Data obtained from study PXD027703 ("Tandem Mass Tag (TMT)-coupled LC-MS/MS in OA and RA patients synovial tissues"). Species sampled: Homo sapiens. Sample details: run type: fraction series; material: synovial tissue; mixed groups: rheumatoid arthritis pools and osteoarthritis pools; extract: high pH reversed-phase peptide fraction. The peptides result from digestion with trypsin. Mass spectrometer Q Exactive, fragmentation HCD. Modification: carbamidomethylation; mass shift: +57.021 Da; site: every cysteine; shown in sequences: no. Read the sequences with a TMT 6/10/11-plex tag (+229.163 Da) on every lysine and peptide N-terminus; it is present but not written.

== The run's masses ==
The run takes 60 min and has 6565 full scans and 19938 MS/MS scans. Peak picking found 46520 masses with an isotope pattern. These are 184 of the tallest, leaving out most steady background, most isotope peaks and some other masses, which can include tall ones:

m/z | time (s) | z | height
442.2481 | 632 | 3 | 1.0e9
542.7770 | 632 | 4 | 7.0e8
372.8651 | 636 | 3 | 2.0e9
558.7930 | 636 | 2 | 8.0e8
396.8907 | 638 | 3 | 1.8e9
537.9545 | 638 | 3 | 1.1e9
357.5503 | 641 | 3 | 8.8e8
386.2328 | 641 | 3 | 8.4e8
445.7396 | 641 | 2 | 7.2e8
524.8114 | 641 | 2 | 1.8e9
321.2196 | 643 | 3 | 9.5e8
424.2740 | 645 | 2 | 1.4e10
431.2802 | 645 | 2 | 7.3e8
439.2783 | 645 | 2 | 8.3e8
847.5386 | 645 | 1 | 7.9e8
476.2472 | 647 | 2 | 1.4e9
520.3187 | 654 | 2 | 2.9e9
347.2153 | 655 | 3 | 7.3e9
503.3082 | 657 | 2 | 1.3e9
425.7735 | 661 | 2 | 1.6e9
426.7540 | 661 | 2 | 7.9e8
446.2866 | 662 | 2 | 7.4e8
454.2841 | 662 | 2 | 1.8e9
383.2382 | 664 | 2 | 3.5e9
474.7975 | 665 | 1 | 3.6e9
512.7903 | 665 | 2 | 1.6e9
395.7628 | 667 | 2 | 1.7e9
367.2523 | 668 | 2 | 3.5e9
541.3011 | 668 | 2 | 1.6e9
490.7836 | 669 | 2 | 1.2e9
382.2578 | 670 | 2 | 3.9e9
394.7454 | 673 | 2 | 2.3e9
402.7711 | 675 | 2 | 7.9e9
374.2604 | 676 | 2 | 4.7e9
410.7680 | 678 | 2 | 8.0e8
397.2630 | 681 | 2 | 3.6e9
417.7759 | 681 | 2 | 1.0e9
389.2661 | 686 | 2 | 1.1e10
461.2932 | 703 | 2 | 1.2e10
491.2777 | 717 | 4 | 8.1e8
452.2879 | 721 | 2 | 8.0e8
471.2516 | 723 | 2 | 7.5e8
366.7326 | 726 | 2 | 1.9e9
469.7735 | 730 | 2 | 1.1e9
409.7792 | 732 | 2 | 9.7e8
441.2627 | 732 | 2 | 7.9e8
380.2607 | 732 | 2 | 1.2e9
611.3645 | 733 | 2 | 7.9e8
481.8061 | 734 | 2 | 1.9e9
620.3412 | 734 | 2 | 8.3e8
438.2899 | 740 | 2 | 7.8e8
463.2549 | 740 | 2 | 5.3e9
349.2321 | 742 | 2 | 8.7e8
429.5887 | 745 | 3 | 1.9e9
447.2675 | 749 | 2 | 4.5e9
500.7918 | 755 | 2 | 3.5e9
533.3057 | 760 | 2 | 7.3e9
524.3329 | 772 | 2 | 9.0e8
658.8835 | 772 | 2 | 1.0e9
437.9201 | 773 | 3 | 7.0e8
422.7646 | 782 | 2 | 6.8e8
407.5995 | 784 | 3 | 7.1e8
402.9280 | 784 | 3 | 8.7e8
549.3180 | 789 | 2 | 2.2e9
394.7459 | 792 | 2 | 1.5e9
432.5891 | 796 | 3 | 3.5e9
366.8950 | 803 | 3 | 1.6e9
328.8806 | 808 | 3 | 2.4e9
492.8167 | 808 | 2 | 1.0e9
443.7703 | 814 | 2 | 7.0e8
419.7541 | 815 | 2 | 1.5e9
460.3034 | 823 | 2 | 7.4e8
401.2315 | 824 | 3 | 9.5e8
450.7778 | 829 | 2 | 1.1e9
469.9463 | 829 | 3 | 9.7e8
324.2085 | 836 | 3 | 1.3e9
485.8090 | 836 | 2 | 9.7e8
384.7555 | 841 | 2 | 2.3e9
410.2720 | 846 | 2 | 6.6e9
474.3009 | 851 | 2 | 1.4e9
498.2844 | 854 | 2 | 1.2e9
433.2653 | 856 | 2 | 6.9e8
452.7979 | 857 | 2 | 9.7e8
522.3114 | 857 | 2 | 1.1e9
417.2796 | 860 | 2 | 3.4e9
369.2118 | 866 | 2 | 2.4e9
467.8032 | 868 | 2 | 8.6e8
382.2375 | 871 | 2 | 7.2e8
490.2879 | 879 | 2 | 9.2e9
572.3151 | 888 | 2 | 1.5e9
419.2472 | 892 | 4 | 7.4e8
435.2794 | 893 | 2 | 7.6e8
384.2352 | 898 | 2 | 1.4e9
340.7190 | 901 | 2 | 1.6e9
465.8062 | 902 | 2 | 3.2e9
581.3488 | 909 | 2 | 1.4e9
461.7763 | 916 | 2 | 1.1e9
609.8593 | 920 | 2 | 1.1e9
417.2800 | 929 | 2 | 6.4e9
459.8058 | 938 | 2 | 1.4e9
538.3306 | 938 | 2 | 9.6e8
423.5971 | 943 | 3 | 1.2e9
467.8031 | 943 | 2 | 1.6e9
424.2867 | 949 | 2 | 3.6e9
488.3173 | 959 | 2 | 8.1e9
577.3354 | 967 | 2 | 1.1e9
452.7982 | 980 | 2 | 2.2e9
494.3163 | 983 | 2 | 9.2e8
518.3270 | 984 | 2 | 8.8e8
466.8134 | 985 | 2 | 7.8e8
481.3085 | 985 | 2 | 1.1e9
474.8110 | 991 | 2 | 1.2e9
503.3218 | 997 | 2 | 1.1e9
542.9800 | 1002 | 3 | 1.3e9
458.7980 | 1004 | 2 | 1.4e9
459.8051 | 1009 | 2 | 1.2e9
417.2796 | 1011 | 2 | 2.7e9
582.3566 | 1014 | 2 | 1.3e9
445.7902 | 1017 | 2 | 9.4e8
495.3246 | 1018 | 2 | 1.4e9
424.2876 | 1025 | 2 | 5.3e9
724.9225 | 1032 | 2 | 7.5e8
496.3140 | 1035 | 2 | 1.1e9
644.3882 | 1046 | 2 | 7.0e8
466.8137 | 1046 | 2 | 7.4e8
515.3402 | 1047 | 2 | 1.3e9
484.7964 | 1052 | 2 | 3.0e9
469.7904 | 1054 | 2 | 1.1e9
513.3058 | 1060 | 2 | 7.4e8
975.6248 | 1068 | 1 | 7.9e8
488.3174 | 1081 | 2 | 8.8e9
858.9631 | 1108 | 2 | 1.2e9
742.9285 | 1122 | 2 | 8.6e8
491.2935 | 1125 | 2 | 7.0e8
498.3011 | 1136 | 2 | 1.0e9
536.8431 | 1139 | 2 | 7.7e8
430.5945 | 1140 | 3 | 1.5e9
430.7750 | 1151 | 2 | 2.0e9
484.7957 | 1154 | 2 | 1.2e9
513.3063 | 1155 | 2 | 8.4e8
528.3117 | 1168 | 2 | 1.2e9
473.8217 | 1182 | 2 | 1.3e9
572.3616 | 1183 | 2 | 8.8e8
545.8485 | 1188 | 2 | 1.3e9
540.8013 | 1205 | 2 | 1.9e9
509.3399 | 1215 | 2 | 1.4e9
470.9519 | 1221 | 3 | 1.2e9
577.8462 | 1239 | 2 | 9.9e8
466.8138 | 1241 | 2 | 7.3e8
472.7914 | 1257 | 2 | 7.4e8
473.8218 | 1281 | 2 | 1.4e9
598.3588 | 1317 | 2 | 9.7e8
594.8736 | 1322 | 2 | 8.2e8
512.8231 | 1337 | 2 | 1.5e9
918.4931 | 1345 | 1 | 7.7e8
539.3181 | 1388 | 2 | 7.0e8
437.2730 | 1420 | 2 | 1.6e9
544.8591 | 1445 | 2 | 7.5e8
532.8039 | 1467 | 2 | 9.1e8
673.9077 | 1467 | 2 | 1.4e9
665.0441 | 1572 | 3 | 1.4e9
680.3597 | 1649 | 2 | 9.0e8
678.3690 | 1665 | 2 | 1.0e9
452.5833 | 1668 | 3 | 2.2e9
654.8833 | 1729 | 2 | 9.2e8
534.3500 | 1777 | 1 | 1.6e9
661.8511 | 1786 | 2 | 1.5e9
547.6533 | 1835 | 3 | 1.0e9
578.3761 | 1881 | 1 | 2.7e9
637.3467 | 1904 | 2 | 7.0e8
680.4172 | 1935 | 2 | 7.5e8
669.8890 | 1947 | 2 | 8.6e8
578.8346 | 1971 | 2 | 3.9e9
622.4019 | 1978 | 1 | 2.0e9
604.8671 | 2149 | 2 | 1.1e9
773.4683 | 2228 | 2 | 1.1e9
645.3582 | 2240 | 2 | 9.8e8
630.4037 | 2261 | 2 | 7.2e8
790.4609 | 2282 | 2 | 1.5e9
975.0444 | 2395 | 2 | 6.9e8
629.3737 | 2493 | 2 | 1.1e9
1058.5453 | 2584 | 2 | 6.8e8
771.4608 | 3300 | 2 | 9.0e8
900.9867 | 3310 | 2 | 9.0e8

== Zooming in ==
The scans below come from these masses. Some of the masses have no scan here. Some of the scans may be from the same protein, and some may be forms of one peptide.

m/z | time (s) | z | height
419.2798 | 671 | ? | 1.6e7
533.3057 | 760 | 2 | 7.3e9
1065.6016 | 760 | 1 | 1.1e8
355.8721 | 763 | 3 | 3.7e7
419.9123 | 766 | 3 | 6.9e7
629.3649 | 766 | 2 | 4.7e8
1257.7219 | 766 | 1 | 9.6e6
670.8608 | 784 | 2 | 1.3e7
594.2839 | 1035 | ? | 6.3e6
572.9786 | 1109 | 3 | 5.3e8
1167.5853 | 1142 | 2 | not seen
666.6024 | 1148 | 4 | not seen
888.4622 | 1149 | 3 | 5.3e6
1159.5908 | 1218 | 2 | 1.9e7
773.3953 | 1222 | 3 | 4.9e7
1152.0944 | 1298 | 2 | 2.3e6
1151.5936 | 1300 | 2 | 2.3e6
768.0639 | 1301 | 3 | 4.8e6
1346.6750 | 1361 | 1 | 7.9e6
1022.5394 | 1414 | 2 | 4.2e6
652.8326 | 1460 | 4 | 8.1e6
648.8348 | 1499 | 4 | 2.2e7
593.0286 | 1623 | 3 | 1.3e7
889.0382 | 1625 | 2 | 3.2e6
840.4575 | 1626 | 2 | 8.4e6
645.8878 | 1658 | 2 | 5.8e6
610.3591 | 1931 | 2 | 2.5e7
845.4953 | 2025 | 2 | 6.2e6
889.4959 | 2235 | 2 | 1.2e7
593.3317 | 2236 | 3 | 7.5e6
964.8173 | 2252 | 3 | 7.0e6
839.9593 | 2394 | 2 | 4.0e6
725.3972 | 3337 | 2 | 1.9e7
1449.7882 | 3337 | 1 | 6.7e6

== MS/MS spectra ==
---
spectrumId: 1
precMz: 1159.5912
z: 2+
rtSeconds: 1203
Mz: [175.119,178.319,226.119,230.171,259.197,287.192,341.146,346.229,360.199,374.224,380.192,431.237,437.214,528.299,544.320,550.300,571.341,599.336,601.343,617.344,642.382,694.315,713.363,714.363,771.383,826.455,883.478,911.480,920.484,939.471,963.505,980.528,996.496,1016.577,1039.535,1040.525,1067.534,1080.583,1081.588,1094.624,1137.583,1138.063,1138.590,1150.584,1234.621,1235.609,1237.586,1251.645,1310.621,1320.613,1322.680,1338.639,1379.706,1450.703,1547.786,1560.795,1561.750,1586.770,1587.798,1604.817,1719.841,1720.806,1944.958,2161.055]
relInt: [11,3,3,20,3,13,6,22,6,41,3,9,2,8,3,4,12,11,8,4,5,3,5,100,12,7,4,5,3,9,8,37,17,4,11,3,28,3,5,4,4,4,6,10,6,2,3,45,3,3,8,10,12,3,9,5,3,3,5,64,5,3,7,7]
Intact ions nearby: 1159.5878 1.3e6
Match: GSPGADGPAGAP[Oxidation]GTPGPQGIAGQR [very likely, 90%]
Source protein: Collagen alpha-1(I) chain (COL1A1, P02452)
Peak annotations: 175.12 y1 +R, 360.20 y3 +GQ, 431.24 y4 +A, 544.32 y5 +I, 601.34 y6 +G, 826.46 y8 +PQ, 883.48 y9 +G, 980.53 y10 +P, 1138.59 y12 +GT, 1251.65 y13 +P[Oxidation], 1322.68 y14 +A, 1379.71 y15 +G, 1547.79 y17 +PA, 1604.82 y18 +G, 1719.84 y19 +D, 1944.96 y22 +PGA, 287.19 b1 +G, 374.22 b2 +S, 528.30 b4 +PG, 599.34 b5 +A, 714.36 b6 +D, 771.38 b7 +G, 939.47 b9 +PA, 996.50 b10 +G, 1067.53 b11 +A, 1338.64 b14 +P[Oxidation]GT, 963.51 y10-NH3, 1234.62 y13-NH3, 1587.80 y18-NH3, 259.20 a1, 346.23 a2, 571.34 a5, 911.48 a9, 1039.54 a11, 1150.58 p-H2O^2, 226.12 int PQ, 341.15 int PGAD, 380.19 int PGPQ, 437.21 int PGPQG, 550.30 int PGPQGI, 230.17 tag ion

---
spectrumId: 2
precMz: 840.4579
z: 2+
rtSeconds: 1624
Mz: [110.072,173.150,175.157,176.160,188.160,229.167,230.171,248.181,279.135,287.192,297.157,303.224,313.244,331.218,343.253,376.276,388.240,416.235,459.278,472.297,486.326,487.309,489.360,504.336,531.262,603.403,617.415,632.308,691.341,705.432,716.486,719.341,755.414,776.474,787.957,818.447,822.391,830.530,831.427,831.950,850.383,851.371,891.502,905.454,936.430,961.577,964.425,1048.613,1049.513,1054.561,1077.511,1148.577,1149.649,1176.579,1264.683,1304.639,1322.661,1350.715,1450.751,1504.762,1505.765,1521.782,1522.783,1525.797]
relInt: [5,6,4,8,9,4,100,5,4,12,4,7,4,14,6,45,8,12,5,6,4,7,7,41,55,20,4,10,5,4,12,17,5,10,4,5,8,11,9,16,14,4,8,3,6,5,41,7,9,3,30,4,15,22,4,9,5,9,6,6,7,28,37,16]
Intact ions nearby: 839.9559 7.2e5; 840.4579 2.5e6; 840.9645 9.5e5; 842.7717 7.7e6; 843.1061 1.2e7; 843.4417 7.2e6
Match: GEDTSMNLVQK [near certain, 99%]
Source protein: Stromelysin-1 (MMP3, P08254)
Peak annotations: 376.28 y1 +K, 504.34 y2 +Q, 603.40 y3 +V, 716.49 y4 +L, 830.53 y5 +N, 961.58 y6 +M, 1048.61 y7 +S, 1149.65 y8 +T, 1264.68 y9 +D, 287.19 b1 +G, 416.24 b2 +E, 531.26 b3 +D, 632.31 b4 +T, 719.34 b5 +S, 850.38 b6 +M, 964.43 b7 +N, 1077.51 b8 +L, 1176.58 b9 +V, 1304.64 b10 +Q, 486.33 y2-H2O, 487.31 y2-NH3, 388.24 a2, 822.39 a6, 936.43 a7, 1049.51 a8, 1148.58 a9, 831.95 p-NH3^2, 230.17 tag ion

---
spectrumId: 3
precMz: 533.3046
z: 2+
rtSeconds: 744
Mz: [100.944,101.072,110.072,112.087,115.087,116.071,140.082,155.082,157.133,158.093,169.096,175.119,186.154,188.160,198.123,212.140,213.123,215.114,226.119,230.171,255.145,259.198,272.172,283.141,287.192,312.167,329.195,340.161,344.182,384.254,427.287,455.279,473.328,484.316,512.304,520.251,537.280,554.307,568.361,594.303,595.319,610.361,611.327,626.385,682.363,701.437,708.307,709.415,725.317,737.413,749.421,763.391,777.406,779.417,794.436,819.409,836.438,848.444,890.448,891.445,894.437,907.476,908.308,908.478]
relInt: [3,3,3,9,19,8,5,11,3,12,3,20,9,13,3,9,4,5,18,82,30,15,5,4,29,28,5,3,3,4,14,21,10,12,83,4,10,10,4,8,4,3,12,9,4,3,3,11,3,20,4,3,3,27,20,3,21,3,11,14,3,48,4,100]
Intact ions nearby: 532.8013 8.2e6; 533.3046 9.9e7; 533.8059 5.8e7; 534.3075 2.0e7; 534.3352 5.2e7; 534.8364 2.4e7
Match: GPAGPQGPR [near certain, 99%]
Source protein: Collagen alpha-1(I) chain (COL1A1, P02452)
Peak annotations: 175.12 y1 +R, 272.17 y2 +P, 329.20 y3 +G, 554.31 y5 +PQ, 611.33 y6 +G, 682.36 y7 +A, 779.42 y8 +P, 287.19 b1 +G, 455.28 b3 +PA, 512.30 b4 +G, 737.41 b6 +PQ, 794.44 b7 +G, 158.09 y1-NH3, 255.15 y2-NH3, 312.17 y3-NH3, 537.28 y5-NH3, 594.30 y6-NH3, 777.41 b7-NH3, 259.20 a1, 427.29 a3, 155.08 int GP, 169.10 int PA, 198.12 int PQ-CO, 226.12 int PQ, 283.14 int GPQ, 340.16 int GPQG, 101.07 imm Q, 112.09 imm R-NH3, 230.17 tag ion

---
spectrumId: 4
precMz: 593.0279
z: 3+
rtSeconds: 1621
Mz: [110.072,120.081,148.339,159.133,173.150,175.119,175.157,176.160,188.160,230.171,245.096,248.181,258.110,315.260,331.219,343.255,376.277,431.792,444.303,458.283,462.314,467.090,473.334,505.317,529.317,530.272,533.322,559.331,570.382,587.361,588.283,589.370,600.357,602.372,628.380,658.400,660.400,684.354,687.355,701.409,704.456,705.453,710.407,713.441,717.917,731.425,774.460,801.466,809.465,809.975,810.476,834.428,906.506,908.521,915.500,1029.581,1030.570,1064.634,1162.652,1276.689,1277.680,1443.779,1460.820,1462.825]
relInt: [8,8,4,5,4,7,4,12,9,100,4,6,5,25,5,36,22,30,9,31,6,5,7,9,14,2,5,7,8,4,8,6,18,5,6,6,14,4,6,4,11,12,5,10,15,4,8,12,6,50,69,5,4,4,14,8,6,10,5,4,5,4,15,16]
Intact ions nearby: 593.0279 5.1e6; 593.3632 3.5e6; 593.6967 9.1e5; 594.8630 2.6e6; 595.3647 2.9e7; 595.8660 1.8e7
Match: IDAAISDKEK [near certain, 99%]
Source protein: Stromelysin-1 (MMP3, P08254)
Peak annotations: 376.28 y1 +K, 505.32 y2 +E, 431.79 y3^2 +K, 1064.63 y5 +SD, 589.37 y6^2 +I, 660.40 y8^2 +AA, 717.92 y9^2 +D, 343.26 b1 +I, 458.28 b2 +D, 529.32 b3 +A, 600.36 b4 +A, 713.44 b5 +I, 915.50 b7 +SD, 701.41 b9^2 +KE, 315.26 a1, 587.36 p-NH3^3, 258.11 int DAA, 230.17 tag ion

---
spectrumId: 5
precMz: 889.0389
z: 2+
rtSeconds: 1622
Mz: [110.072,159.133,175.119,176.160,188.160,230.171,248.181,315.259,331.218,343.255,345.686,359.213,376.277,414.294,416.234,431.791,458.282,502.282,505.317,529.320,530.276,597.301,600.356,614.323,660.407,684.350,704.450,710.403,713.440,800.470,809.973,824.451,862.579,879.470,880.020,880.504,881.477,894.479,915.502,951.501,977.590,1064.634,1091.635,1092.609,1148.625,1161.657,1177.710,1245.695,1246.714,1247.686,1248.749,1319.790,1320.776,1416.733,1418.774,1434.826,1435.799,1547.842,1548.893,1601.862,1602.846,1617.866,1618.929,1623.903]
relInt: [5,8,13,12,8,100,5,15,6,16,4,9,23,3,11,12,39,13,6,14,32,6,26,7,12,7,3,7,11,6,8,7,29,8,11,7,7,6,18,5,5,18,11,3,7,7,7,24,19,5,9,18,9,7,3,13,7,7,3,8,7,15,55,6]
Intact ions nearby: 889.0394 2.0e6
Same neutral mass as scan 4, in a different charge state and at about the same time. The peaks in common include scan 4's b3, b4, b5, b7, y1, y2, y5 and y8^2.
Match: IDAAISDKEK [near certain, 99%]
Source protein: Stromelysin-1 (MMP3, P08254)
Peak annotations: 376.28 y1 +K, 505.32 y2 +E, 862.58 y3 +K, 977.59 y4 +D, 1064.63 y5 +S, 1177.71 y6 +I, 1248.75 y7 +A, 1319.79 y8 +A, 660.41 y8^2, 1434.83 y9 +D, 343.26 b1 +I, 458.28 b2 +D, 529.32 b3 +A, 600.36 b4 +A, 713.44 b5 +I, 800.47 b6 +S, 915.50 b7 +D, 315.26 a1, 880.02 p-H2O^2, 230.17 tag ion

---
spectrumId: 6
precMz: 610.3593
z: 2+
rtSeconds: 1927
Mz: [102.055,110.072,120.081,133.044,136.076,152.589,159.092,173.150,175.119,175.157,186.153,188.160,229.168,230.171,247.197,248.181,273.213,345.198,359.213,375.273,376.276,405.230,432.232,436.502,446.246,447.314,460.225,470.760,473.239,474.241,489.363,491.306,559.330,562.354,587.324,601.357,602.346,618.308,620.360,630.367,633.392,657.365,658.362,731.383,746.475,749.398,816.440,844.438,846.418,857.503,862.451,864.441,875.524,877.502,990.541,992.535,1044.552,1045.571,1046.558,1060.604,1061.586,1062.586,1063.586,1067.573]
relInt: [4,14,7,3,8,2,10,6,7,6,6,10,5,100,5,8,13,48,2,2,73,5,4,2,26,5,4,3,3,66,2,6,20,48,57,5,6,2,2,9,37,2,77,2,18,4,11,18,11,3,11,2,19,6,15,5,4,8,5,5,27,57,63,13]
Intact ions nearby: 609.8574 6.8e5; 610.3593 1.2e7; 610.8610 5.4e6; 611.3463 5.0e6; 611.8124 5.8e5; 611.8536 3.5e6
Match: DSLGGNAK [near certain, 98%]
Source protein: Kinesin-like protein KIF15 (KIF15, Q9NS87) (or a close relative)
Peak annotations: 376.28 y1 +K, 447.31 y2 +A, 875.52 y7, 345.20 b1 +D, 432.23 b2 +S, 844.44 b7, 857.50 y7-H2O, 816.44 a7, 601.36 p-H2O^2, 230.17 tag ion

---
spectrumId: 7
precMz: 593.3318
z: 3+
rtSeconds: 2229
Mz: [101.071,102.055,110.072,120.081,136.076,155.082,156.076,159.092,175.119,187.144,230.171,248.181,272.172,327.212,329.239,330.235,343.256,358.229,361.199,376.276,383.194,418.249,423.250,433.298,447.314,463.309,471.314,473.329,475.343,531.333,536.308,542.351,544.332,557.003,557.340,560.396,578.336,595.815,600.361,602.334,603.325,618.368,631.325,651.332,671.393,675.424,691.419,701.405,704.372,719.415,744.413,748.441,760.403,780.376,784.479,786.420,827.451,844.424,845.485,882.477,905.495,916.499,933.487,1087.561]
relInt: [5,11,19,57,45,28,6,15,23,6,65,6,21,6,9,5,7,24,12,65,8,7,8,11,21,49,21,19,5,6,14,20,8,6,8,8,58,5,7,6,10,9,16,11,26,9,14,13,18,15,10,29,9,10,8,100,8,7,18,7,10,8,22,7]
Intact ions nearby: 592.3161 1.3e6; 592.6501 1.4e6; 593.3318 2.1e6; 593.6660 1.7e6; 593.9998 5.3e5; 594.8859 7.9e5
Match: QIAEDFPGIDSK [near certain, 99%]
Source protein: Stromelysin-1 (MMP3, P08254)
Peak annotations: 376.28 y1 +K, 463.31 y2 +S, 578.34 y3 +D, 691.42 y4 +I, 748.44 y5 +G, 423.25 y6^2 +P, 358.23 b1 +Q, 471.31 b2 +I, 542.35 b3 +A, 671.39 b4 +E, 786.42 b5 +D, 933.49 b6 +F, 1087.56 b8 +PG, 330.24 a1, 905.50 a6, 155.08 int PG, 383.19 int PGID, 101.07 imm Q, 102.06 imm E, 120.08 imm F, 230.17 tag ion

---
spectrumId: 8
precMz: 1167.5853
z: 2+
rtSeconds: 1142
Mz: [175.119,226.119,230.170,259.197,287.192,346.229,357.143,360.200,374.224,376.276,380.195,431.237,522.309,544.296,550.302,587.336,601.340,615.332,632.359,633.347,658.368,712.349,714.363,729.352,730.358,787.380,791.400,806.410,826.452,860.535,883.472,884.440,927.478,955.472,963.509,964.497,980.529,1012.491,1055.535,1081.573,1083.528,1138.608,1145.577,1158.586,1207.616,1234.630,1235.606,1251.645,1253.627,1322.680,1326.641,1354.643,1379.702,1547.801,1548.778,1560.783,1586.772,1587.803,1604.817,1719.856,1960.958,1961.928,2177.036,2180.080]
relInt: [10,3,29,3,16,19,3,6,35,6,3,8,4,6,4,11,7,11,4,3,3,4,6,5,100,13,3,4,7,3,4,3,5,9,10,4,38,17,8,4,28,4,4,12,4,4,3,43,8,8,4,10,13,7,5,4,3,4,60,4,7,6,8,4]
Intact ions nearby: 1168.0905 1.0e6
Compared with scan 1, the neutral mass is about 15.99 Da heavier. The peaks in common include scan 1's y10, y12, y13, y14, y15, y17, y18 and y19. Shifted by that mass: scan 1's b4 to 544.30, b5 to 615.33, b6 to 730.36, b7 to 787.38, b9 to 955.47.
Match: GSP[Oxidation]GADGPAGAP[Oxidation]GTPGPQGIAGQR [likely, 75%]
Source protein: Collagen alpha-1(I) chain (COL1A1, P02452), if the peptide is right
Peak annotations: 175.12 y1 +R, 360.20 y3 +GQ, 431.24 y4 +A, 601.34 y6 +GI, 826.45 y8 +PQ, 883.47 y9 +G, 980.53 y10 +P, 1081.57 y11 +T, 1138.61 y12 +G, 1251.65 y13 +P[Oxidation], 1322.68 y14 +A, 1379.70 y15 +G, 1547.80 y17 +PA, 1604.82 y18 +G, 1719.86 y19 +D, 1960.96 y22 +P[Oxidation]GA, 287.19 b1 +G, 374.22 b2 +S, 544.30 b4 +P[Oxidation]G, 615.33 b5 +A, 730.36 b6 +D, 787.38 b7 +G, 884.44 b8 +P, 955.47 b9 +A, 1012.49 b10 +G, 1083.53 b11 +A, 1354.64 b14 +P[Oxidation]GT, 963.51 y10-NH3, 1234.63 y13-NH3, 1587.80 y18-NH3, 712.35 b6-H2O, 259.20 a1, 346.23 a2, 587.34 a5, 927.48 a9, 1055.54 a11, 1158.59 p-H2O^2, 226.12 int PQ, 357.14 int P[Oxidation]GAD, 380.20 int PGPQ, 550.30 int PGPQGI, 230.17 tag ion

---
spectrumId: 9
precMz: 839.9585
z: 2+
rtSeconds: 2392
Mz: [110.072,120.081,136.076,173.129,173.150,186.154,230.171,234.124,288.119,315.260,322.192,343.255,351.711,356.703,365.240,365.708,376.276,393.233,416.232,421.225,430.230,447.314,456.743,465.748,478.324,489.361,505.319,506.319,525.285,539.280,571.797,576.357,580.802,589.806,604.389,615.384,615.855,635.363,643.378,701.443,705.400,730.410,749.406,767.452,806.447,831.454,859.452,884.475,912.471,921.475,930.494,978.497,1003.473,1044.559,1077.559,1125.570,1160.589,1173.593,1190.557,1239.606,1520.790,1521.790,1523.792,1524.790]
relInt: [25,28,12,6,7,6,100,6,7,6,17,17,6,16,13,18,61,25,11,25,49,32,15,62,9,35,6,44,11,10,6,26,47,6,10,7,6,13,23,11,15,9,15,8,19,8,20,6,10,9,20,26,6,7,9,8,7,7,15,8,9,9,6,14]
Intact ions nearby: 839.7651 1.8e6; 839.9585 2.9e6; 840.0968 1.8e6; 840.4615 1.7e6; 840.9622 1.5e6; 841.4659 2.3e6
Match: YLENYYDLK [near certain, 99%]
Source protein: Stromelysin-1 (MMP3, P08254)
Peak annotations: 376.28 y1 +K, 489.36 y2 +L, 604.39 y3 +D, 767.45 y4 +Y, 1044.56 y6 +NY, 1173.59 y7 +E, 393.23 b1 +Y, 506.32 b2 +L, 635.36 b3 +E, 749.41 b4 +N, 912.47 b5 +Y, 1190.56 b7 +YD, 365.24 a1, 478.32 a2, 884.48 a5, 831.45 p-NH3^2, 136.08 imm Y, 230.17 tag ion

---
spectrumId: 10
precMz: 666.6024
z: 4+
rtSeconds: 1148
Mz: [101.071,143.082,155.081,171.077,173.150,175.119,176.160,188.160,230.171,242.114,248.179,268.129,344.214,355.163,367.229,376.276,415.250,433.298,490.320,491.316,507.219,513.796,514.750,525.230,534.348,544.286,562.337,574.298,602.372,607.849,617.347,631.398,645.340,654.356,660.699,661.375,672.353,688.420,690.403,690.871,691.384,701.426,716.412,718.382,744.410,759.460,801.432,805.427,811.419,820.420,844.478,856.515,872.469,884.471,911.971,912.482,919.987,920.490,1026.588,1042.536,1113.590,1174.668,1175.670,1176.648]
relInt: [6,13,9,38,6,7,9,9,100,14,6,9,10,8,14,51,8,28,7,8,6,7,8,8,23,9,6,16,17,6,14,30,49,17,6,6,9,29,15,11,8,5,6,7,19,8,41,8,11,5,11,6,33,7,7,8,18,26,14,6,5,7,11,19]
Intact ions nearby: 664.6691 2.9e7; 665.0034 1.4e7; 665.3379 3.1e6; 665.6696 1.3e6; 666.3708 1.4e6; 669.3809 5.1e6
Match: GETGAVGAP[Oxidation]GAP[Oxidation]GPP[Oxidation]GSP[Oxidation]GPAGPTGK [likely, 65%]
Source protein: Collagen alpha-1(II) chain (COL2A1, P02458), if the peptide is right
Peak annotations: 376.28 y1 +K, 433.30 y2 +G, 534.35 y3 +T, 631.40 y4 +P, 688.42 y5 +G, 759.46 y6 +A, 856.52 y7 +P, 1026.59 y9 +P[Oxidation]G, 513.80 y9^2, 690.87 y13^2, 811.42 y16^2 +AP[Oxidation]G, 574.30 b4, 645.34 b5 +A, 744.41 b6 +V, 801.43 b7 +G, 872.47 b8 +A, 1042.54 b10 +P[Oxidation]G, 1113.59 b11 +A, 617.35 a5, 716.41 a6, 844.48 a8, 143.08 int P[Oxidation]G-CO, 155.08 int GP, 171.08 int P[Oxidation]G, 242.11 int GAP[Oxidation], 268.13 int P[Oxidation]GP, 355.16 int P[Oxidation]GAP[Oxidation], 525.23 int P[Oxidation]GPP[Oxidation]GS, 230.17 tag ion

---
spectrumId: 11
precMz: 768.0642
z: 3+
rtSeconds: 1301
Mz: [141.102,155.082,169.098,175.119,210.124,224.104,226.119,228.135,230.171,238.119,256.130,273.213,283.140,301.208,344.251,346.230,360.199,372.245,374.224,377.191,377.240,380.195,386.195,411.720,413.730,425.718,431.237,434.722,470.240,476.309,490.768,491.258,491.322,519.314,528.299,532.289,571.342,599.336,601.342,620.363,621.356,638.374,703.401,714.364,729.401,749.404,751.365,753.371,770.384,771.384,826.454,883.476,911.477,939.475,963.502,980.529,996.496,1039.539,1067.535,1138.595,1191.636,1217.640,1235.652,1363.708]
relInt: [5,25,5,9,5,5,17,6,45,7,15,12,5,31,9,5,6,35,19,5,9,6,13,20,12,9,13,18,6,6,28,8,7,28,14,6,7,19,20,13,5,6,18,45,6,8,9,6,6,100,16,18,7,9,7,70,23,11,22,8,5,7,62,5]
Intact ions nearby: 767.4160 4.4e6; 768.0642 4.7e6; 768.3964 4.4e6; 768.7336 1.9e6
Relative to scan 1, this peptide measures about 16.00 Da lighter. Recurring here: scan 1's y1, y3, y4, y6, y8, y9, y10 and y12. Shifted by that mass: scan 1's y13 to 1235.65, y15 to 1363.71.
Match: GSPGADGPAGAPGTPGPQGIAGQR [near certain, 99%]
Source protein: Collagen alpha-1(I) chain (COL1A1, P02452)
Peak annotations: 175.12 y1 +R, 360.20 y3 +GQ, 431.24 y4 +A, 601.34 y6 +GI, 729.40 y7 +Q, 826.45 y8 +P, 413.73 y8^2, 883.48 y9 +G, 980.53 y10 +P, 490.77 y10^2, 1138.60 y12 +GT, 1235.65 y13 +P, 1363.71 y15 +GA, 374.22 b2 +GS, 528.30 b4 +PG, 599.34 b5 +A, 714.36 b6 +D, 771.38 b7 +G, 939.48 b9 +PA, 996.50 b10 +G, 1067.54 b11 +A, 963.50 y10-NH3, 532.29 y11-H2O^2, 1217.64 y13-H2O, 753.37 b7-H2O, 346.23 a2, 571.34 a5, 911.48 a9, 1039.54 a11, 141.10 int PA-CO, 155.08 int PG, 169.10 int PA, 226.12 int PQ, 238.12 int PGT-H2O, 256.13 int PGT, 283.14 int GPQ, 380.20 int PGPQ, 230.17 tag ion

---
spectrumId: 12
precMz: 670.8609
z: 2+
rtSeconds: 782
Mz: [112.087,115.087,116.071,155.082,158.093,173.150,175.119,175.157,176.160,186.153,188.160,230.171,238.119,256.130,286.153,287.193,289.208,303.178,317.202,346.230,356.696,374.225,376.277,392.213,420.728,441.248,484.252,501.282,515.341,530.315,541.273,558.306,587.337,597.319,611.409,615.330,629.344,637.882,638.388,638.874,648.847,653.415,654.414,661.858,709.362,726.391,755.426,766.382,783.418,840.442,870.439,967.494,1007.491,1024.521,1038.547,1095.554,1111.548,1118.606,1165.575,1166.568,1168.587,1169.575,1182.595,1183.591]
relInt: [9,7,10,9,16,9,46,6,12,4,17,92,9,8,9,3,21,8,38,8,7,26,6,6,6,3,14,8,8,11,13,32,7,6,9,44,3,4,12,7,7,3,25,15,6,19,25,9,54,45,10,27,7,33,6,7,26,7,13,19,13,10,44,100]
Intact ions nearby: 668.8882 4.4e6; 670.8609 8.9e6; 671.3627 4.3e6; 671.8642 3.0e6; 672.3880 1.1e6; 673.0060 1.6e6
Match: SGPSGPAGPTGAR [near certain, 99%]
Source protein: Collagen alpha-1(I) chain (COL1A1, P02452)
Peak annotations: 175.12 y1 +R, 303.18 y3 +GA, 501.28 y5 +PT, 629.34 y7 +AG, 726.39 y8 +P, 392.21 y9^2 +G, 870.44 y10 +S, 967.49 y11 +P, 484.25 y11^2, 1024.52 y12 +G, 317.20 b1 +S, 374.23 b2 +G, 558.31 b4 +PS, 615.33 b5 +G, 783.42 b7 +PA, 840.44 b8 +G, 1038.55 b10 +PT, 1095.55 b11 +G, 158.09 y1-NH3, 286.15 y3-NH3, 541.27 y6-NH3, 709.36 y8-NH3, 766.38 y9-NH3, 1007.49 y12-NH3, 597.32 b5-H2O, 289.21 a1, 346.23 a2, 530.32 a4, 587.34 a5, 755.43 a7, 661.86 p-H2O^2, 155.08 int GP, 238.12 int GPT-H2O, 256.13 int GPT, 112.09 imm R-NH3, 230.17 tag ion

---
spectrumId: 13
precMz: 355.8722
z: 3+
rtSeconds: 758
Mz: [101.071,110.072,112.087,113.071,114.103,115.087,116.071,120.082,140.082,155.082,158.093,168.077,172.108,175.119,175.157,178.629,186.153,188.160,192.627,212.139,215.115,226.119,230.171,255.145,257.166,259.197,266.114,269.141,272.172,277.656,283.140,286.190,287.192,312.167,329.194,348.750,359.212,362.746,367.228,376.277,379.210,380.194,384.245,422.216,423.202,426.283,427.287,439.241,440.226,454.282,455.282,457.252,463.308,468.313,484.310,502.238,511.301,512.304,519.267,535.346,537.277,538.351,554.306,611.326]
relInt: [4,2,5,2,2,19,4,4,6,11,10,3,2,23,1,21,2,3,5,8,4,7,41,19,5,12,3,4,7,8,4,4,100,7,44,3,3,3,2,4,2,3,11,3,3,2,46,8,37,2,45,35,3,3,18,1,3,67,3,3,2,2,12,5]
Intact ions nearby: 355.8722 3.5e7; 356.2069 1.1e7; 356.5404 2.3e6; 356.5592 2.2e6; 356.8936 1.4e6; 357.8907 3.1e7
The same neutral mass as scan 3, at another charge and at about the same time. Recurring here: that scan's b1, b3, b4, y1, y2, y3, y5 and y6.
Match: GPAGPQGPR [near certain, 99%]
Source protein: Collagen alpha-1(I) chain (COL1A1, P02452)
Peak annotations: 175.12 y1 +R, 272.17 y2 +P, 329.19 y3 +G, 457.25 y4 +Q, 554.31 y5 +P, 277.66 y5^2, 611.33 y6 +G, 287.19 b1 +G, 384.25 b2 +P, 455.28 b3 +A, 512.30 b4 +G, 158.09 y1-NH3, 255.15 y2-NH3, 312.17 y3-NH3, 439.24 y4-H2O, 440.23 y4-NH3, 537.28 y5-NH3, 269.14 y5-NH3^2, 259.20 a1, 427.29 a3, 484.31 a4, 155.08 int GP, 226.12 int PQ, 283.14 int GPQ, 380.19 int PQGP, 101.07 imm Q, 112.09 imm R-NH3, 230.17 tag ion

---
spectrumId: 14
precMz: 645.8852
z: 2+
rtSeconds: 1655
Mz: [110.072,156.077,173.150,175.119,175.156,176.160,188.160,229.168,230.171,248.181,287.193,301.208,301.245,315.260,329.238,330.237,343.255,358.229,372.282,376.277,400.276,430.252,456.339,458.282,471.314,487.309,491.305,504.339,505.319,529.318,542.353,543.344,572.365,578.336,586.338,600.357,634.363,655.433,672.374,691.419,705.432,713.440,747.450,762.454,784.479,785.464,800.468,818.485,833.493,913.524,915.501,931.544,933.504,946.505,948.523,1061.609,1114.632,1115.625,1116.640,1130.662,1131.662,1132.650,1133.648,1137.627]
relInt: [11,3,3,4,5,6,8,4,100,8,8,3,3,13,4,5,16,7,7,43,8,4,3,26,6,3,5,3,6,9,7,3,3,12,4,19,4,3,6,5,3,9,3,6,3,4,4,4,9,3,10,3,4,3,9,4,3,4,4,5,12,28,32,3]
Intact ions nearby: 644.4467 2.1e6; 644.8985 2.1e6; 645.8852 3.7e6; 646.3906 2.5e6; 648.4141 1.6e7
Against scan 4, this peptide measures about 486.31 Da lighter. Shared peaks include scan 4's b1, b2, b3, b4, b5, b7 and y1. Moved by the same mass: that scan's y5 to 578.34 (y3 here).
Match: IDAAISDK [near certain, 99%]
Source protein: Stromelysin-1 (MMP3, P08254)
Peak annotations: 376.28 y1 +K, 491.31 y2 +D, 578.34 y3 +S, 691.42 y4 +I, 762.45 y5 +A, 833.49 y6 +A, 948.52 y7 +D, 343.26 b1 +I, 458.28 b2 +D, 529.32 b3 +A, 600.36 b4 +A, 713.44 b5 +I, 800.47 b6 +S, 915.50 b7 +D, 315.26 a1, 572.37 a4, 230.17 tag ion
Likely also present: GALALEEK/2 at m/z 644.90, with 358.23 b2, 471.31 b3, 505.32 y2, 542.35 b4, 634.36 y3, 655.43 b5, 747.45 y4, 784.48 b6, 818.49 y5, 913.52 b7

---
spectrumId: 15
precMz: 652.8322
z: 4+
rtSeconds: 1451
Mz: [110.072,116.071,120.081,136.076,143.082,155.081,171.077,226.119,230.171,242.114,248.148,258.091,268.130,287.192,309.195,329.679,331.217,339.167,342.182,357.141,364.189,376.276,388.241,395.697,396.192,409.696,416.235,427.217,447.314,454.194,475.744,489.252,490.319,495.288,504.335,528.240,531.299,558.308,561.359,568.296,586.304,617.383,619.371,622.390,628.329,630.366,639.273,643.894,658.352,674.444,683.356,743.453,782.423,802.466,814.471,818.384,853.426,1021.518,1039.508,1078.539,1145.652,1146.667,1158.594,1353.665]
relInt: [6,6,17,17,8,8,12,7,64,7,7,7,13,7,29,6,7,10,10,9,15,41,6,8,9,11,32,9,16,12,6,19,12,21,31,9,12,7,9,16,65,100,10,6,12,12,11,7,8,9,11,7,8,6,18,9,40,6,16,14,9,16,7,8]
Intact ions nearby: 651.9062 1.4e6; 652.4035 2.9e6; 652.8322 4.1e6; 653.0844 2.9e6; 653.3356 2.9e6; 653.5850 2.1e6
Match: GEP[Oxidation]GPP[Oxidation]GPAGFAGPP[Oxidation]GADGQP[Oxidation]GAK [likely, 70%]
Source protein: Collagen alpha-1(I) chain (COL1A1, P02452), if the peptide is right
Peak annotations: 376.28 y1 +K, 447.31 y2 +A, 504.34 y3 +G, 617.38 y4 +P[Oxidation], 309.20 y4^2, 802.47 y6 +GQ, 1158.59 y10, 628.33 y11^2 +P, 287.19 b1 +G, 416.24 b2 +E, 586.30 b4 +P[Oxidation]G, 683.36 b5 +P, 853.43 b7 +P[Oxidation]G, 1021.52 b9 +PA, 1078.54 b10 +G, 1353.67 b13 +FAG, 568.30 b4-H2O, 388.24 a2, 558.31 a4, 143.08 int P[Oxidation]G-CO, 155.08 int GP, 171.08 int P[Oxidation]G, 226.12 int GPA, 242.11 int QP[Oxidation], 268.13 int P[Oxidation]GP, 339.17 int P[Oxidation]GPA, 357.14 int P[Oxidation]GAD, 454.19 int PP[Oxidation]GAD, 120.08 imm F, 230.17 tag ion

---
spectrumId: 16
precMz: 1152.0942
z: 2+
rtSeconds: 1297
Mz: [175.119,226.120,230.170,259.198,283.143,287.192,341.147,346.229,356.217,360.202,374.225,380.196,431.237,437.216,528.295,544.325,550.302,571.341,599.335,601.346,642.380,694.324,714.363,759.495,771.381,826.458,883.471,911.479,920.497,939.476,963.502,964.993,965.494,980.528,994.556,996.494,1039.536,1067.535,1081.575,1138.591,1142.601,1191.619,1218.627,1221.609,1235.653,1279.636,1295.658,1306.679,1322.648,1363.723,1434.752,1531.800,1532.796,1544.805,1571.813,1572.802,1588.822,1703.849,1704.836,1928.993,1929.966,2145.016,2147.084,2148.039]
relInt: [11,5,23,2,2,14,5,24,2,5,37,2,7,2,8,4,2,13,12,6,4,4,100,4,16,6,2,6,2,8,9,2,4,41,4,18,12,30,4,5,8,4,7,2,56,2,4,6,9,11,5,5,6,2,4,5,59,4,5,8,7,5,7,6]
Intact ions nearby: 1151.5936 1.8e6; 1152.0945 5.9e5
Match: GSPGADGPAGAPGTPGPQGIAGQR as its M+1 isotope [near certain, 99%]
Source protein: Collagen alpha-1(I) chain (COL1A1, P02452)
Peak annotations: 175.12 y1 +R, 360.20 y3 +GQ, 431.24 y4 +A, 544.33 y5 +I, 601.35 y6 +G, 826.46 y8 +PQ, 883.47 y9 +G, 980.53 y10 +P, 1081.58 y11 +T, 1138.59 y12 +G, 1235.65 y13 +P, 1306.68 y14 +A, 1363.72 y15 +G, 1434.75 y16 +A, 1531.80 y17 +P, 1588.82 y18 +G, 1703.85 y19 +D, 964.99 y22^2 +PGA, 287.19 b1 +G, 374.23 b2 +S, 528.30 b4 +PG, 599.34 b5 +A, 714.36 b6 +D, 771.38 b7 +G, 939.48 b9 +PA, 996.49 b10 +G, 1067.54 b11 +A, 1221.61 b13 +PG, 1322.65 b14 +T, 963.50 y10-NH3, 1218.63 y13-NH3, 1571.81 y18-NH3, 356.22 b2-H2O, 259.20 a1, 346.23 a2, 571.34 a5, 911.48 a9, 1039.54 a11, 1142.60 p-H2O^2, 226.12 int PQ, 283.14 int GPQ, 341.15 int PGAD, 380.20 int PGPQ, 437.22 int PGPQG, 550.30 int PGPQGI, 230.17 tag ion, 965.49 y22^2 iso1, 1532.80 y17 iso1

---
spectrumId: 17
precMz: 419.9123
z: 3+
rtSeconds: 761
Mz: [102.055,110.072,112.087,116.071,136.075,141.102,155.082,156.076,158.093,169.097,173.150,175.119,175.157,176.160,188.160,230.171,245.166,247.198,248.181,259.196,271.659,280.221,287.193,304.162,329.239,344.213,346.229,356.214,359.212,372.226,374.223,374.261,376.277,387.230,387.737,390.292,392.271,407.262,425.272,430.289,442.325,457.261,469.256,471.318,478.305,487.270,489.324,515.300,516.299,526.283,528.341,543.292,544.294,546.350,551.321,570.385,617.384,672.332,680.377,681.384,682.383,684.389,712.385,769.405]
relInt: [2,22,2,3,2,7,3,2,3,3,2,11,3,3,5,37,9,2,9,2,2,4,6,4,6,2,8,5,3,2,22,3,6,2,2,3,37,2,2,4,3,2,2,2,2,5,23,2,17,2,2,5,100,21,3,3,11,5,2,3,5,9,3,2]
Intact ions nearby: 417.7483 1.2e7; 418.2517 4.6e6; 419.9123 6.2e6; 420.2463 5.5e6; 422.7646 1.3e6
Match: GSP[Oxidation]GPAGP[Oxidation]K [very likely, 90%]
Source protein: Collagen alpha-1(I) chain (COL1A1, P02452)
Peak annotations: 376.28 y1 +K, 489.32 y2 +P[Oxidation], 245.17 y2^2, 546.35 y3 +G, 617.38 y4 +A, 287.19 b1 +G, 374.22 b2 +S, 487.27 b3 +P[Oxidation], 544.29 b4 +G, 712.39 b6 +PA, 769.41 b7 +G, 356.21 b2-H2O, 526.28 b4-H2O, 259.20 a1, 346.23 a2, 516.30 a4, 684.39 a6, 141.10 int PA-CO, 155.08 int GP, 169.10 int PA, 230.17 tag ion

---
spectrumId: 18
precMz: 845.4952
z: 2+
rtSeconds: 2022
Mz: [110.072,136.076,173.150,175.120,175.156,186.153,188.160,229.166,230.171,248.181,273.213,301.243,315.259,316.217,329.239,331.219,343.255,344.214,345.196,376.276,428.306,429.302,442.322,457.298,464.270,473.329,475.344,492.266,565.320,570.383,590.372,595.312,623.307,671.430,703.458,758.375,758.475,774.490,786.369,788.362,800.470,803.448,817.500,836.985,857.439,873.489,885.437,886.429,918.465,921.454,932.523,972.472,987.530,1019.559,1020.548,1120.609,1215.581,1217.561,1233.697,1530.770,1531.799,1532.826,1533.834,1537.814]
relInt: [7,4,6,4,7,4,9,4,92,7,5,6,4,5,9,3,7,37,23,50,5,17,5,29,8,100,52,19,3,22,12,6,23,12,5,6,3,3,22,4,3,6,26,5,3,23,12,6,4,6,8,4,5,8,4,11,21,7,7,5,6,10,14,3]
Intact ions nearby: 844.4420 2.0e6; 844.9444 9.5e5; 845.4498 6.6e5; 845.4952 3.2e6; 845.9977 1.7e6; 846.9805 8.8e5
Match: NILTSN[Deamidated]NIDVK [near certain, 99%]
Source protein: Apolipoprotein D (APOD, P05090)
Peak annotations: 376.28 y1 +K, 475.34 y2 +V, 590.37 y3 +D, 703.46 y4 +I, 817.50 y5 +N, 932.52 y6 +N[Deamidated], 1019.56 y7 +S, 1120.61 y8 +T, 1233.70 y9 +L, 344.21 b1 +N, 457.30 b2 +I, 570.38 b3 +L, 671.43 b4 +T, 873.49 b6 +SN[Deamidated], 987.53 b7 +N, 800.47 y5-NH3, 316.22 a1, 429.30 a2, 836.99 p-NH3^2, 230.17 tag ion

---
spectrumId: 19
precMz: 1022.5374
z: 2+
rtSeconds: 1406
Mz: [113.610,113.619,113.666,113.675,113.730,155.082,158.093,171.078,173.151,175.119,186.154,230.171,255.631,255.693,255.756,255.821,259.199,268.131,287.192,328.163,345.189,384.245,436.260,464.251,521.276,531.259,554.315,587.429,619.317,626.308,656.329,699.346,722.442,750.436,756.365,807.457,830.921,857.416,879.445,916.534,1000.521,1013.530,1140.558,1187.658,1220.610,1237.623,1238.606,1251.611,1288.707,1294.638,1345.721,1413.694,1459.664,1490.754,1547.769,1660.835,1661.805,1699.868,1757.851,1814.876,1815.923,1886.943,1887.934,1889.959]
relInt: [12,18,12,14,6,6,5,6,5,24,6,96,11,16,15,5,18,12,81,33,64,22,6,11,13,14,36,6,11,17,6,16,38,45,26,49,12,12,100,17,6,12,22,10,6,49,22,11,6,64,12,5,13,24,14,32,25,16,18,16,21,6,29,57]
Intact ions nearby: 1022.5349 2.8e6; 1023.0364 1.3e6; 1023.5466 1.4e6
Match: GPP[Oxidation]GPVGPP[Oxidation]GLTGPAGEP[Oxidation]GR [likely, 75%]
Source protein: Collagen alpha-1(II) chain (COL2A1, P02458), if the peptide is right
Peak annotations: 175.12 y1 +R, 345.19 y3 +P[Oxidation]G, 531.26 y5 +GE, 699.35 y7 +PA, 756.37 y8 +G, 857.42 y9 +T, 1140.56 y12 +P[Oxidation]GL, 1237.62 y13 +P, 619.32 y13^2, 1294.64 y14 +G, 1490.75 y16 +PV, 1547.77 y17 +G, 1660.84 y18 +P[Oxidation], 830.92 y18^2, 1757.85 y19 +P, 879.45 y19^2, 287.19 b1 +G, 384.25 b2 +P, 554.32 b4 +P[Oxidation]G, 750.44 b6 +PV, 807.46 b7 +G, 1187.66 b11, 1288.71 b12 +T, 1345.72 b13 +G, 1699.87 b17, 158.09 y1-NH3, 328.16 y3-NH3, 1220.61 y13-NH3, 259.20 a1, 722.44 a6, 1013.53 p-H2O^2, 155.08 int GP, 171.08 int P[Oxidation]G, 268.13 int PP[Oxidation]G, 464.25 int PP[Oxidation]GPV, 521.28 int PP[Oxidation]GPVG, 230.17 tag ion

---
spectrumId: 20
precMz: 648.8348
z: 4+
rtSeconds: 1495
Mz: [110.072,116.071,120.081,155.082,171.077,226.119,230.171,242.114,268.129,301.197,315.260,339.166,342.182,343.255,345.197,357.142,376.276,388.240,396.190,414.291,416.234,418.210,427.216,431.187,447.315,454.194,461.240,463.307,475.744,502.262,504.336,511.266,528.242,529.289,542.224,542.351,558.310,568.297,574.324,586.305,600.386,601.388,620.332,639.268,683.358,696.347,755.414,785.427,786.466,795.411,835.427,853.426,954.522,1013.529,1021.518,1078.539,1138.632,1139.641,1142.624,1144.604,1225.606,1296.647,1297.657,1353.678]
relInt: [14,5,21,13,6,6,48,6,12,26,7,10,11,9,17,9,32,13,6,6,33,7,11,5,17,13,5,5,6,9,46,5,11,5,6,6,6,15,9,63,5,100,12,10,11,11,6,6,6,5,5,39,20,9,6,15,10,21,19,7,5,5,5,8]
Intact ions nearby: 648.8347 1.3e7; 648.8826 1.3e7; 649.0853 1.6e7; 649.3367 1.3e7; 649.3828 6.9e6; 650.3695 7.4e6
Match: GEP[Oxidation]GPP[Oxidation]GPAGFAGPP[Oxidation]GADGQPGAK [likely, 70%]
Source protein: Collagen alpha-1(I) chain (COL1A1, P02452), if the peptide is right
Peak annotations: 376.28 y1 +K, 447.32 y2 +A, 504.34 y3 +G, 601.39 y4 +P, 301.20 y4^2, 786.47 y6 +GQ, 620.33 y11^2, 416.23 b2 +GE, 529.29 b3 +P[Oxidation], 586.31 b4 +G, 683.36 b5 +P, 853.43 b7 +P[Oxidation]G, 1021.52 b9 +PA, 1078.54 b10 +G, 1225.61 b11 +F, 1296.65 b12 +A, 1353.68 b13 +G, 954.52 y8-H2O, 568.30 b4-H2O, 388.24 a2, 558.31 a4, 155.08 int GP, 171.08 int P[Oxidation]G, 226.12 int QP, 242.11 int P[Oxidation]GA, 268.13 int P[Oxidation]GP, 339.17 int P[Oxidation]GPA, 357.14 int P[Oxidation]GAD, 396.19 int P[Oxidation]GPAG, 454.19 int PP[Oxidation]GAD, 542.22 int P[Oxidation]GADGQ, 120.08 imm F, 230.17 tag ion, 1297.66 b12 iso1

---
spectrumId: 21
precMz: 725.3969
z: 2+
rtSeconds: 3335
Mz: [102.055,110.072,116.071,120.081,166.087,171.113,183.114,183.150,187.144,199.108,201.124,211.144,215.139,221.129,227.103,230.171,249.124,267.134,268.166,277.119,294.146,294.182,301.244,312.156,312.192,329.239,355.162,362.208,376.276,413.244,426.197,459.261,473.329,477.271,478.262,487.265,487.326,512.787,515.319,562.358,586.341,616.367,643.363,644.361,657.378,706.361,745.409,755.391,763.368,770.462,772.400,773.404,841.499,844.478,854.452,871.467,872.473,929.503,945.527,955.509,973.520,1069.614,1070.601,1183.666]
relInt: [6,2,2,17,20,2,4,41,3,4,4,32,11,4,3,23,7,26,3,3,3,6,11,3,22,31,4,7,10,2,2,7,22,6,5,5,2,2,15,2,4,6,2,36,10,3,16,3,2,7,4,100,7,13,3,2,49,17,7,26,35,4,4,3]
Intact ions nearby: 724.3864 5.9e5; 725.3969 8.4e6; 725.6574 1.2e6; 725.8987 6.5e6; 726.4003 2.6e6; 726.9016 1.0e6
Match: VWEEVTPLTF [near certain, 99%]
Source protein: Stromelysin-1 (MMP3, P08254) (or a close relative)
Peak annotations: 166.09 y1 +F, 267.13 y2 +T, 477.27 y4 +PL, 329.24 b1 +V, 515.32 b2 +W, 644.36 b3 +E, 773.40 b4 +E, 872.47 b5 +V, 973.52 b6 +T, 1183.67 b8 +PL, 249.12 y2-H2O, 362.21 y3-H2O, 459.26 y4-H2O, 755.39 b4-H2O, 955.51 b6-H2O, 301.24 a1, 487.33 a2, 616.37 a3, 745.41 a4, 844.48 a5, 945.53 a6, 171.11 int TP-CO, 183.11 int VT-H2O, 183.15 int PL-CO, 187.14 int LT-CO, 199.11 int TP, 201.12 int VT, 211.14 int PL, 215.14 int LT, 294.18 int TPL-H2O, 312.19 int TPL, 102.06 imm E, 120.08 imm F, 230.17 tag ion

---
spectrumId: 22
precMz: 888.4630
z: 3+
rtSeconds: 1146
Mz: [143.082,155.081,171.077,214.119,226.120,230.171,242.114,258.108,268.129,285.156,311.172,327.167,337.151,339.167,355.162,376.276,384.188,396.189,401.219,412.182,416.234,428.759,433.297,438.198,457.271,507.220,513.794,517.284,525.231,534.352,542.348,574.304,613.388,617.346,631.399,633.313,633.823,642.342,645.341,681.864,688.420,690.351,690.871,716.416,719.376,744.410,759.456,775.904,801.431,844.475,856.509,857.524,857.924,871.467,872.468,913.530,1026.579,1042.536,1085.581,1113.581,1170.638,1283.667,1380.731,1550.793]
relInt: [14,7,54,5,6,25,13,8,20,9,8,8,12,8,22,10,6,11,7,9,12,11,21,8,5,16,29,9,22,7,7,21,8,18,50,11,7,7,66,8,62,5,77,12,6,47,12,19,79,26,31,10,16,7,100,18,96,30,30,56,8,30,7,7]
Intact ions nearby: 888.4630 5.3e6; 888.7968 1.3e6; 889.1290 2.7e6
Match: GETGAVGAP[Oxidation]GAP[Oxidation]GPP[Oxidation]GSP[Oxidation]GPAGPTGK [likely, 75%]
Source protein: Collagen alpha-1(II) chain (COL2A1, P02458), if the peptide is right
Peak annotations: 376.28 y1 +K, 433.30 y2 +G, 631.40 y4 +PT, 688.42 y5 +G, 759.46 y6 +A, 856.51 y7 +P, 428.76 y7^2, 913.53 y8 +G, 457.27 y8^2, 1026.58 y9 +P[Oxidation], 513.79 y9^2, 1170.64 y11 +GS, 642.34 y12^2 +P[Oxidation], 1380.73 y13 +P, 690.87 y13^2, 719.38 y14^2 +G, 775.90 y15^2 +P[Oxidation], 416.23 b2 +GE, 517.28 b3 +T, 574.30 b4 +G, 645.34 b5 +A, 744.41 b6 +V, 801.43 b7 +G, 872.47 b8 +A, 1042.54 b10 +P[Oxidation]G, 1113.58 b11 +A, 613.39 y4-H2O, 681.86 y13-H2O^2, 617.35 a5, 716.42 a6, 844.48 a8, 1085.58 a11, 143.08 int P[Oxidation]G-CO, 155.08 int GP, 171.08 int P[Oxidation]G, 226.12 int GPA, 242.11 int GAP[Oxidation], 258.11 int P[Oxidation]GS, 268.13 int P[Oxidation]GP, 285.16 int GAVG, 327.17 int AGPT, 339.17 int AP[Oxidation]GP, 355.16 int P[Oxidation]GAP[Oxidation], 396.19 int P[Oxidation]GPAG, 412.18 int P[Oxidation]GAP[Oxidation]G, 438.20 int P[Oxidation]GPP[Oxidation]G, 525.23 int P[Oxidation]GPP[Oxidation]GS, 230.17 tag ion

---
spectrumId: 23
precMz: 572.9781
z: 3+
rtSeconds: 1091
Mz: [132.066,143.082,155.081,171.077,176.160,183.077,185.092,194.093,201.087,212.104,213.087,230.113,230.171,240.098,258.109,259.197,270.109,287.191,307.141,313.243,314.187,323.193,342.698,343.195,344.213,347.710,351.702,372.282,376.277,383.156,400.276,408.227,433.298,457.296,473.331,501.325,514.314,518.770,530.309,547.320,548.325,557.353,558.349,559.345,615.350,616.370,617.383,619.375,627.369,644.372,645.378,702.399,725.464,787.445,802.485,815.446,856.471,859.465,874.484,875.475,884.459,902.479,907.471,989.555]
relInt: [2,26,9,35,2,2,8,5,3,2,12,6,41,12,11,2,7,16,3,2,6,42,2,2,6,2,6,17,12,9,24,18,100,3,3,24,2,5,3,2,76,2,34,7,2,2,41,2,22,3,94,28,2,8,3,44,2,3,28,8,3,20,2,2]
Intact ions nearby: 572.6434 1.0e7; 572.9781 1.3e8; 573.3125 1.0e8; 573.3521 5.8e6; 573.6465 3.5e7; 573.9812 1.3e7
Match: GLTGSP[Oxidation]GSP[Oxidation]GPDGK [toss-up, 45%]
Source protein: Collagen alpha-1(I) chain (COL1A1, P02452), if the peptide is right
Peak annotations: 376.28 y1 +K, 433.30 y2 +G, 548.33 y3 +D, 323.19 y4^2 +P, 702.40 y5 +G, 351.70 y5^2, 408.23 y6^2 +P[Oxidation], 287.19 b1 +G, 400.28 b2 +L, 501.33 b3 +T, 558.35 b4 +G, 645.38 b5 +S, 815.45 b7 +P[Oxidation]G, 902.48 b8 +S, 530.31 y3-H2O, 314.19 y4-H2O^2, 342.70 y5-H2O^2, 627.37 b5-H2O, 259.20 a1, 372.28 a2, 473.33 a3, 617.38 a5, 874.48 a8, 143.08 int P[Oxidation]G-CO, 155.08 int GP, 171.08 int P[Oxidation]G, 183.08 int SP[Oxidation]-H2O, 185.09 int PD-CO, 201.09 int SP[Oxidation], 213.09 int PD, 240.10 int GSP[Oxidation]-H2O, 258.11 int GSP[Oxidation], 270.11 int GPD, 383.16 int P[Oxidation]GPD, 230.17 tag ion

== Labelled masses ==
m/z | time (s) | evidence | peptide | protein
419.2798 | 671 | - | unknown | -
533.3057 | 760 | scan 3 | GPAGPQGPR | COL1A1
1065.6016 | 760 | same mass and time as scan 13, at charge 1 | GPAGPQGPR | COL1A1
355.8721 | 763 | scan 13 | GPAGPQGPR | COL1A1
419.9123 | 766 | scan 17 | GSP[Oxidation]GPAGP[Oxidation]K | COL1A1
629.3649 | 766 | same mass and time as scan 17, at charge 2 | GSP[Oxidation]GPAGP[Oxidation]K | COL1A1
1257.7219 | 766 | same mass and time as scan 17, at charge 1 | GSP[Oxidation]GPAGP[Oxidation]K | COL1A1
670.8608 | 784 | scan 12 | SGPSGPAGPTGAR | COL1A1
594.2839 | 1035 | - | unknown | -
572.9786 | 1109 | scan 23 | GLTGSP[Oxidation]GSP[Oxidation]GPDGK (only a guess) | COL1A1, if the peptide is right
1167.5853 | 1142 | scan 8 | GSP[Oxidation]GADGPAGAP[Oxidation]GTPGPQGIAGQR (uncertain) | COL1A1, if the peptide is right
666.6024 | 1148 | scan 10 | GETGAVGAP[Oxidation]GAP[Oxidation]GPP[Oxidation]GSP[Oxidation]GPAGPTGK (uncertain) | COL2A1, if the peptide is right
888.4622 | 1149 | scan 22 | GETGAVGAP[Oxidation]GAP[Oxidation]GPP[Oxidation]GSP[Oxidation]GPAGPTGK (uncertain) | COL2A1, if the peptide is right
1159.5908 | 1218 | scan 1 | GSPGADGPAGAP[Oxidation]GTPGPQGIAGQR | COL1A1
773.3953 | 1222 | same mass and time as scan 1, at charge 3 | GSPGADGPAGAP[Oxidation]GTPGPQGIAGQR | COL1A1
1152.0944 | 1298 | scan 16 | GSPGADGPAGAPGTPGPQGIAGQR as its M+1 isotope | COL1A1
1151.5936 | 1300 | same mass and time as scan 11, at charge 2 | GSPGADGPAGAPGTPGPQGIAGQR | COL1A1
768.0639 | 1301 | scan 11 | GSPGADGPAGAPGTPGPQGIAGQR | COL1A1
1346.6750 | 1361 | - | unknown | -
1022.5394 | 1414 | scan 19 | GPP[Oxidation]GPVGPP[Oxidation]GLTGPAGEP[Oxidation]GR (uncertain) | COL2A1, if the peptide is right
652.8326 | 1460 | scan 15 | GEP[Oxidation]GPP[Oxidation]GPAGFAGPP[Oxidation]GADGQP[Oxidation]GAK (uncertain) | COL1A1, if the peptide is right
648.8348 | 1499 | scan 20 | GEP[Oxidation]GPP[Oxidation]GPAGFAGPP[Oxidation]GADGQPGAK (uncertain) | COL1A1, if the peptide is right
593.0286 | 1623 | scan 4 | IDAAISDKEK | MMP3
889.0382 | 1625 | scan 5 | IDAAISDKEK | MMP3
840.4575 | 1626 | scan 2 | GEDTSMNLVQK | MMP3
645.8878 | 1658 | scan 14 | IDAAISDK | MMP3
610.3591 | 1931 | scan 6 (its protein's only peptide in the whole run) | DSLGGNAK | KIF15 (or a close relative) (rests on one peptide)
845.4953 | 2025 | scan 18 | NILTSN[Deamidated]NIDVK | APOD
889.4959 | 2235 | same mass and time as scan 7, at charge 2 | QIAEDFPGIDSK | MMP3
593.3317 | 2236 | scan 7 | QIAEDFPGIDSK | MMP3
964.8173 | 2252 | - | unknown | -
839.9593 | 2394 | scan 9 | YLENYYDLK | MMP3
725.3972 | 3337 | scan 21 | VWEEVTPLTF | MMP3 (or a close relative)
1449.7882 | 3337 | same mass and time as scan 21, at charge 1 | VWEEVTPLTF | MMP3 (or a close relative)

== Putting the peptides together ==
- Scans 1, 3, 11, 12, 13, 16 and 17: 4 peptides of Collagen alpha-1(I) chain (COL1A1, P02452). These scans cover residues 512-520, 784-796, 935-958 and 1085-1093 of its 1464 residues. Scans 8, 15, 20 and 23 may belong here too.
- Scans 2, 4, 5, 7, 9, 14 and 21: 6 peptides of Stromelysin-1 (MMP3, P08254). These scans cover residues 26-45, 140-149, 388-397 and 425-436 of its 477 residues. 1 of the peptides could also come from a close relative.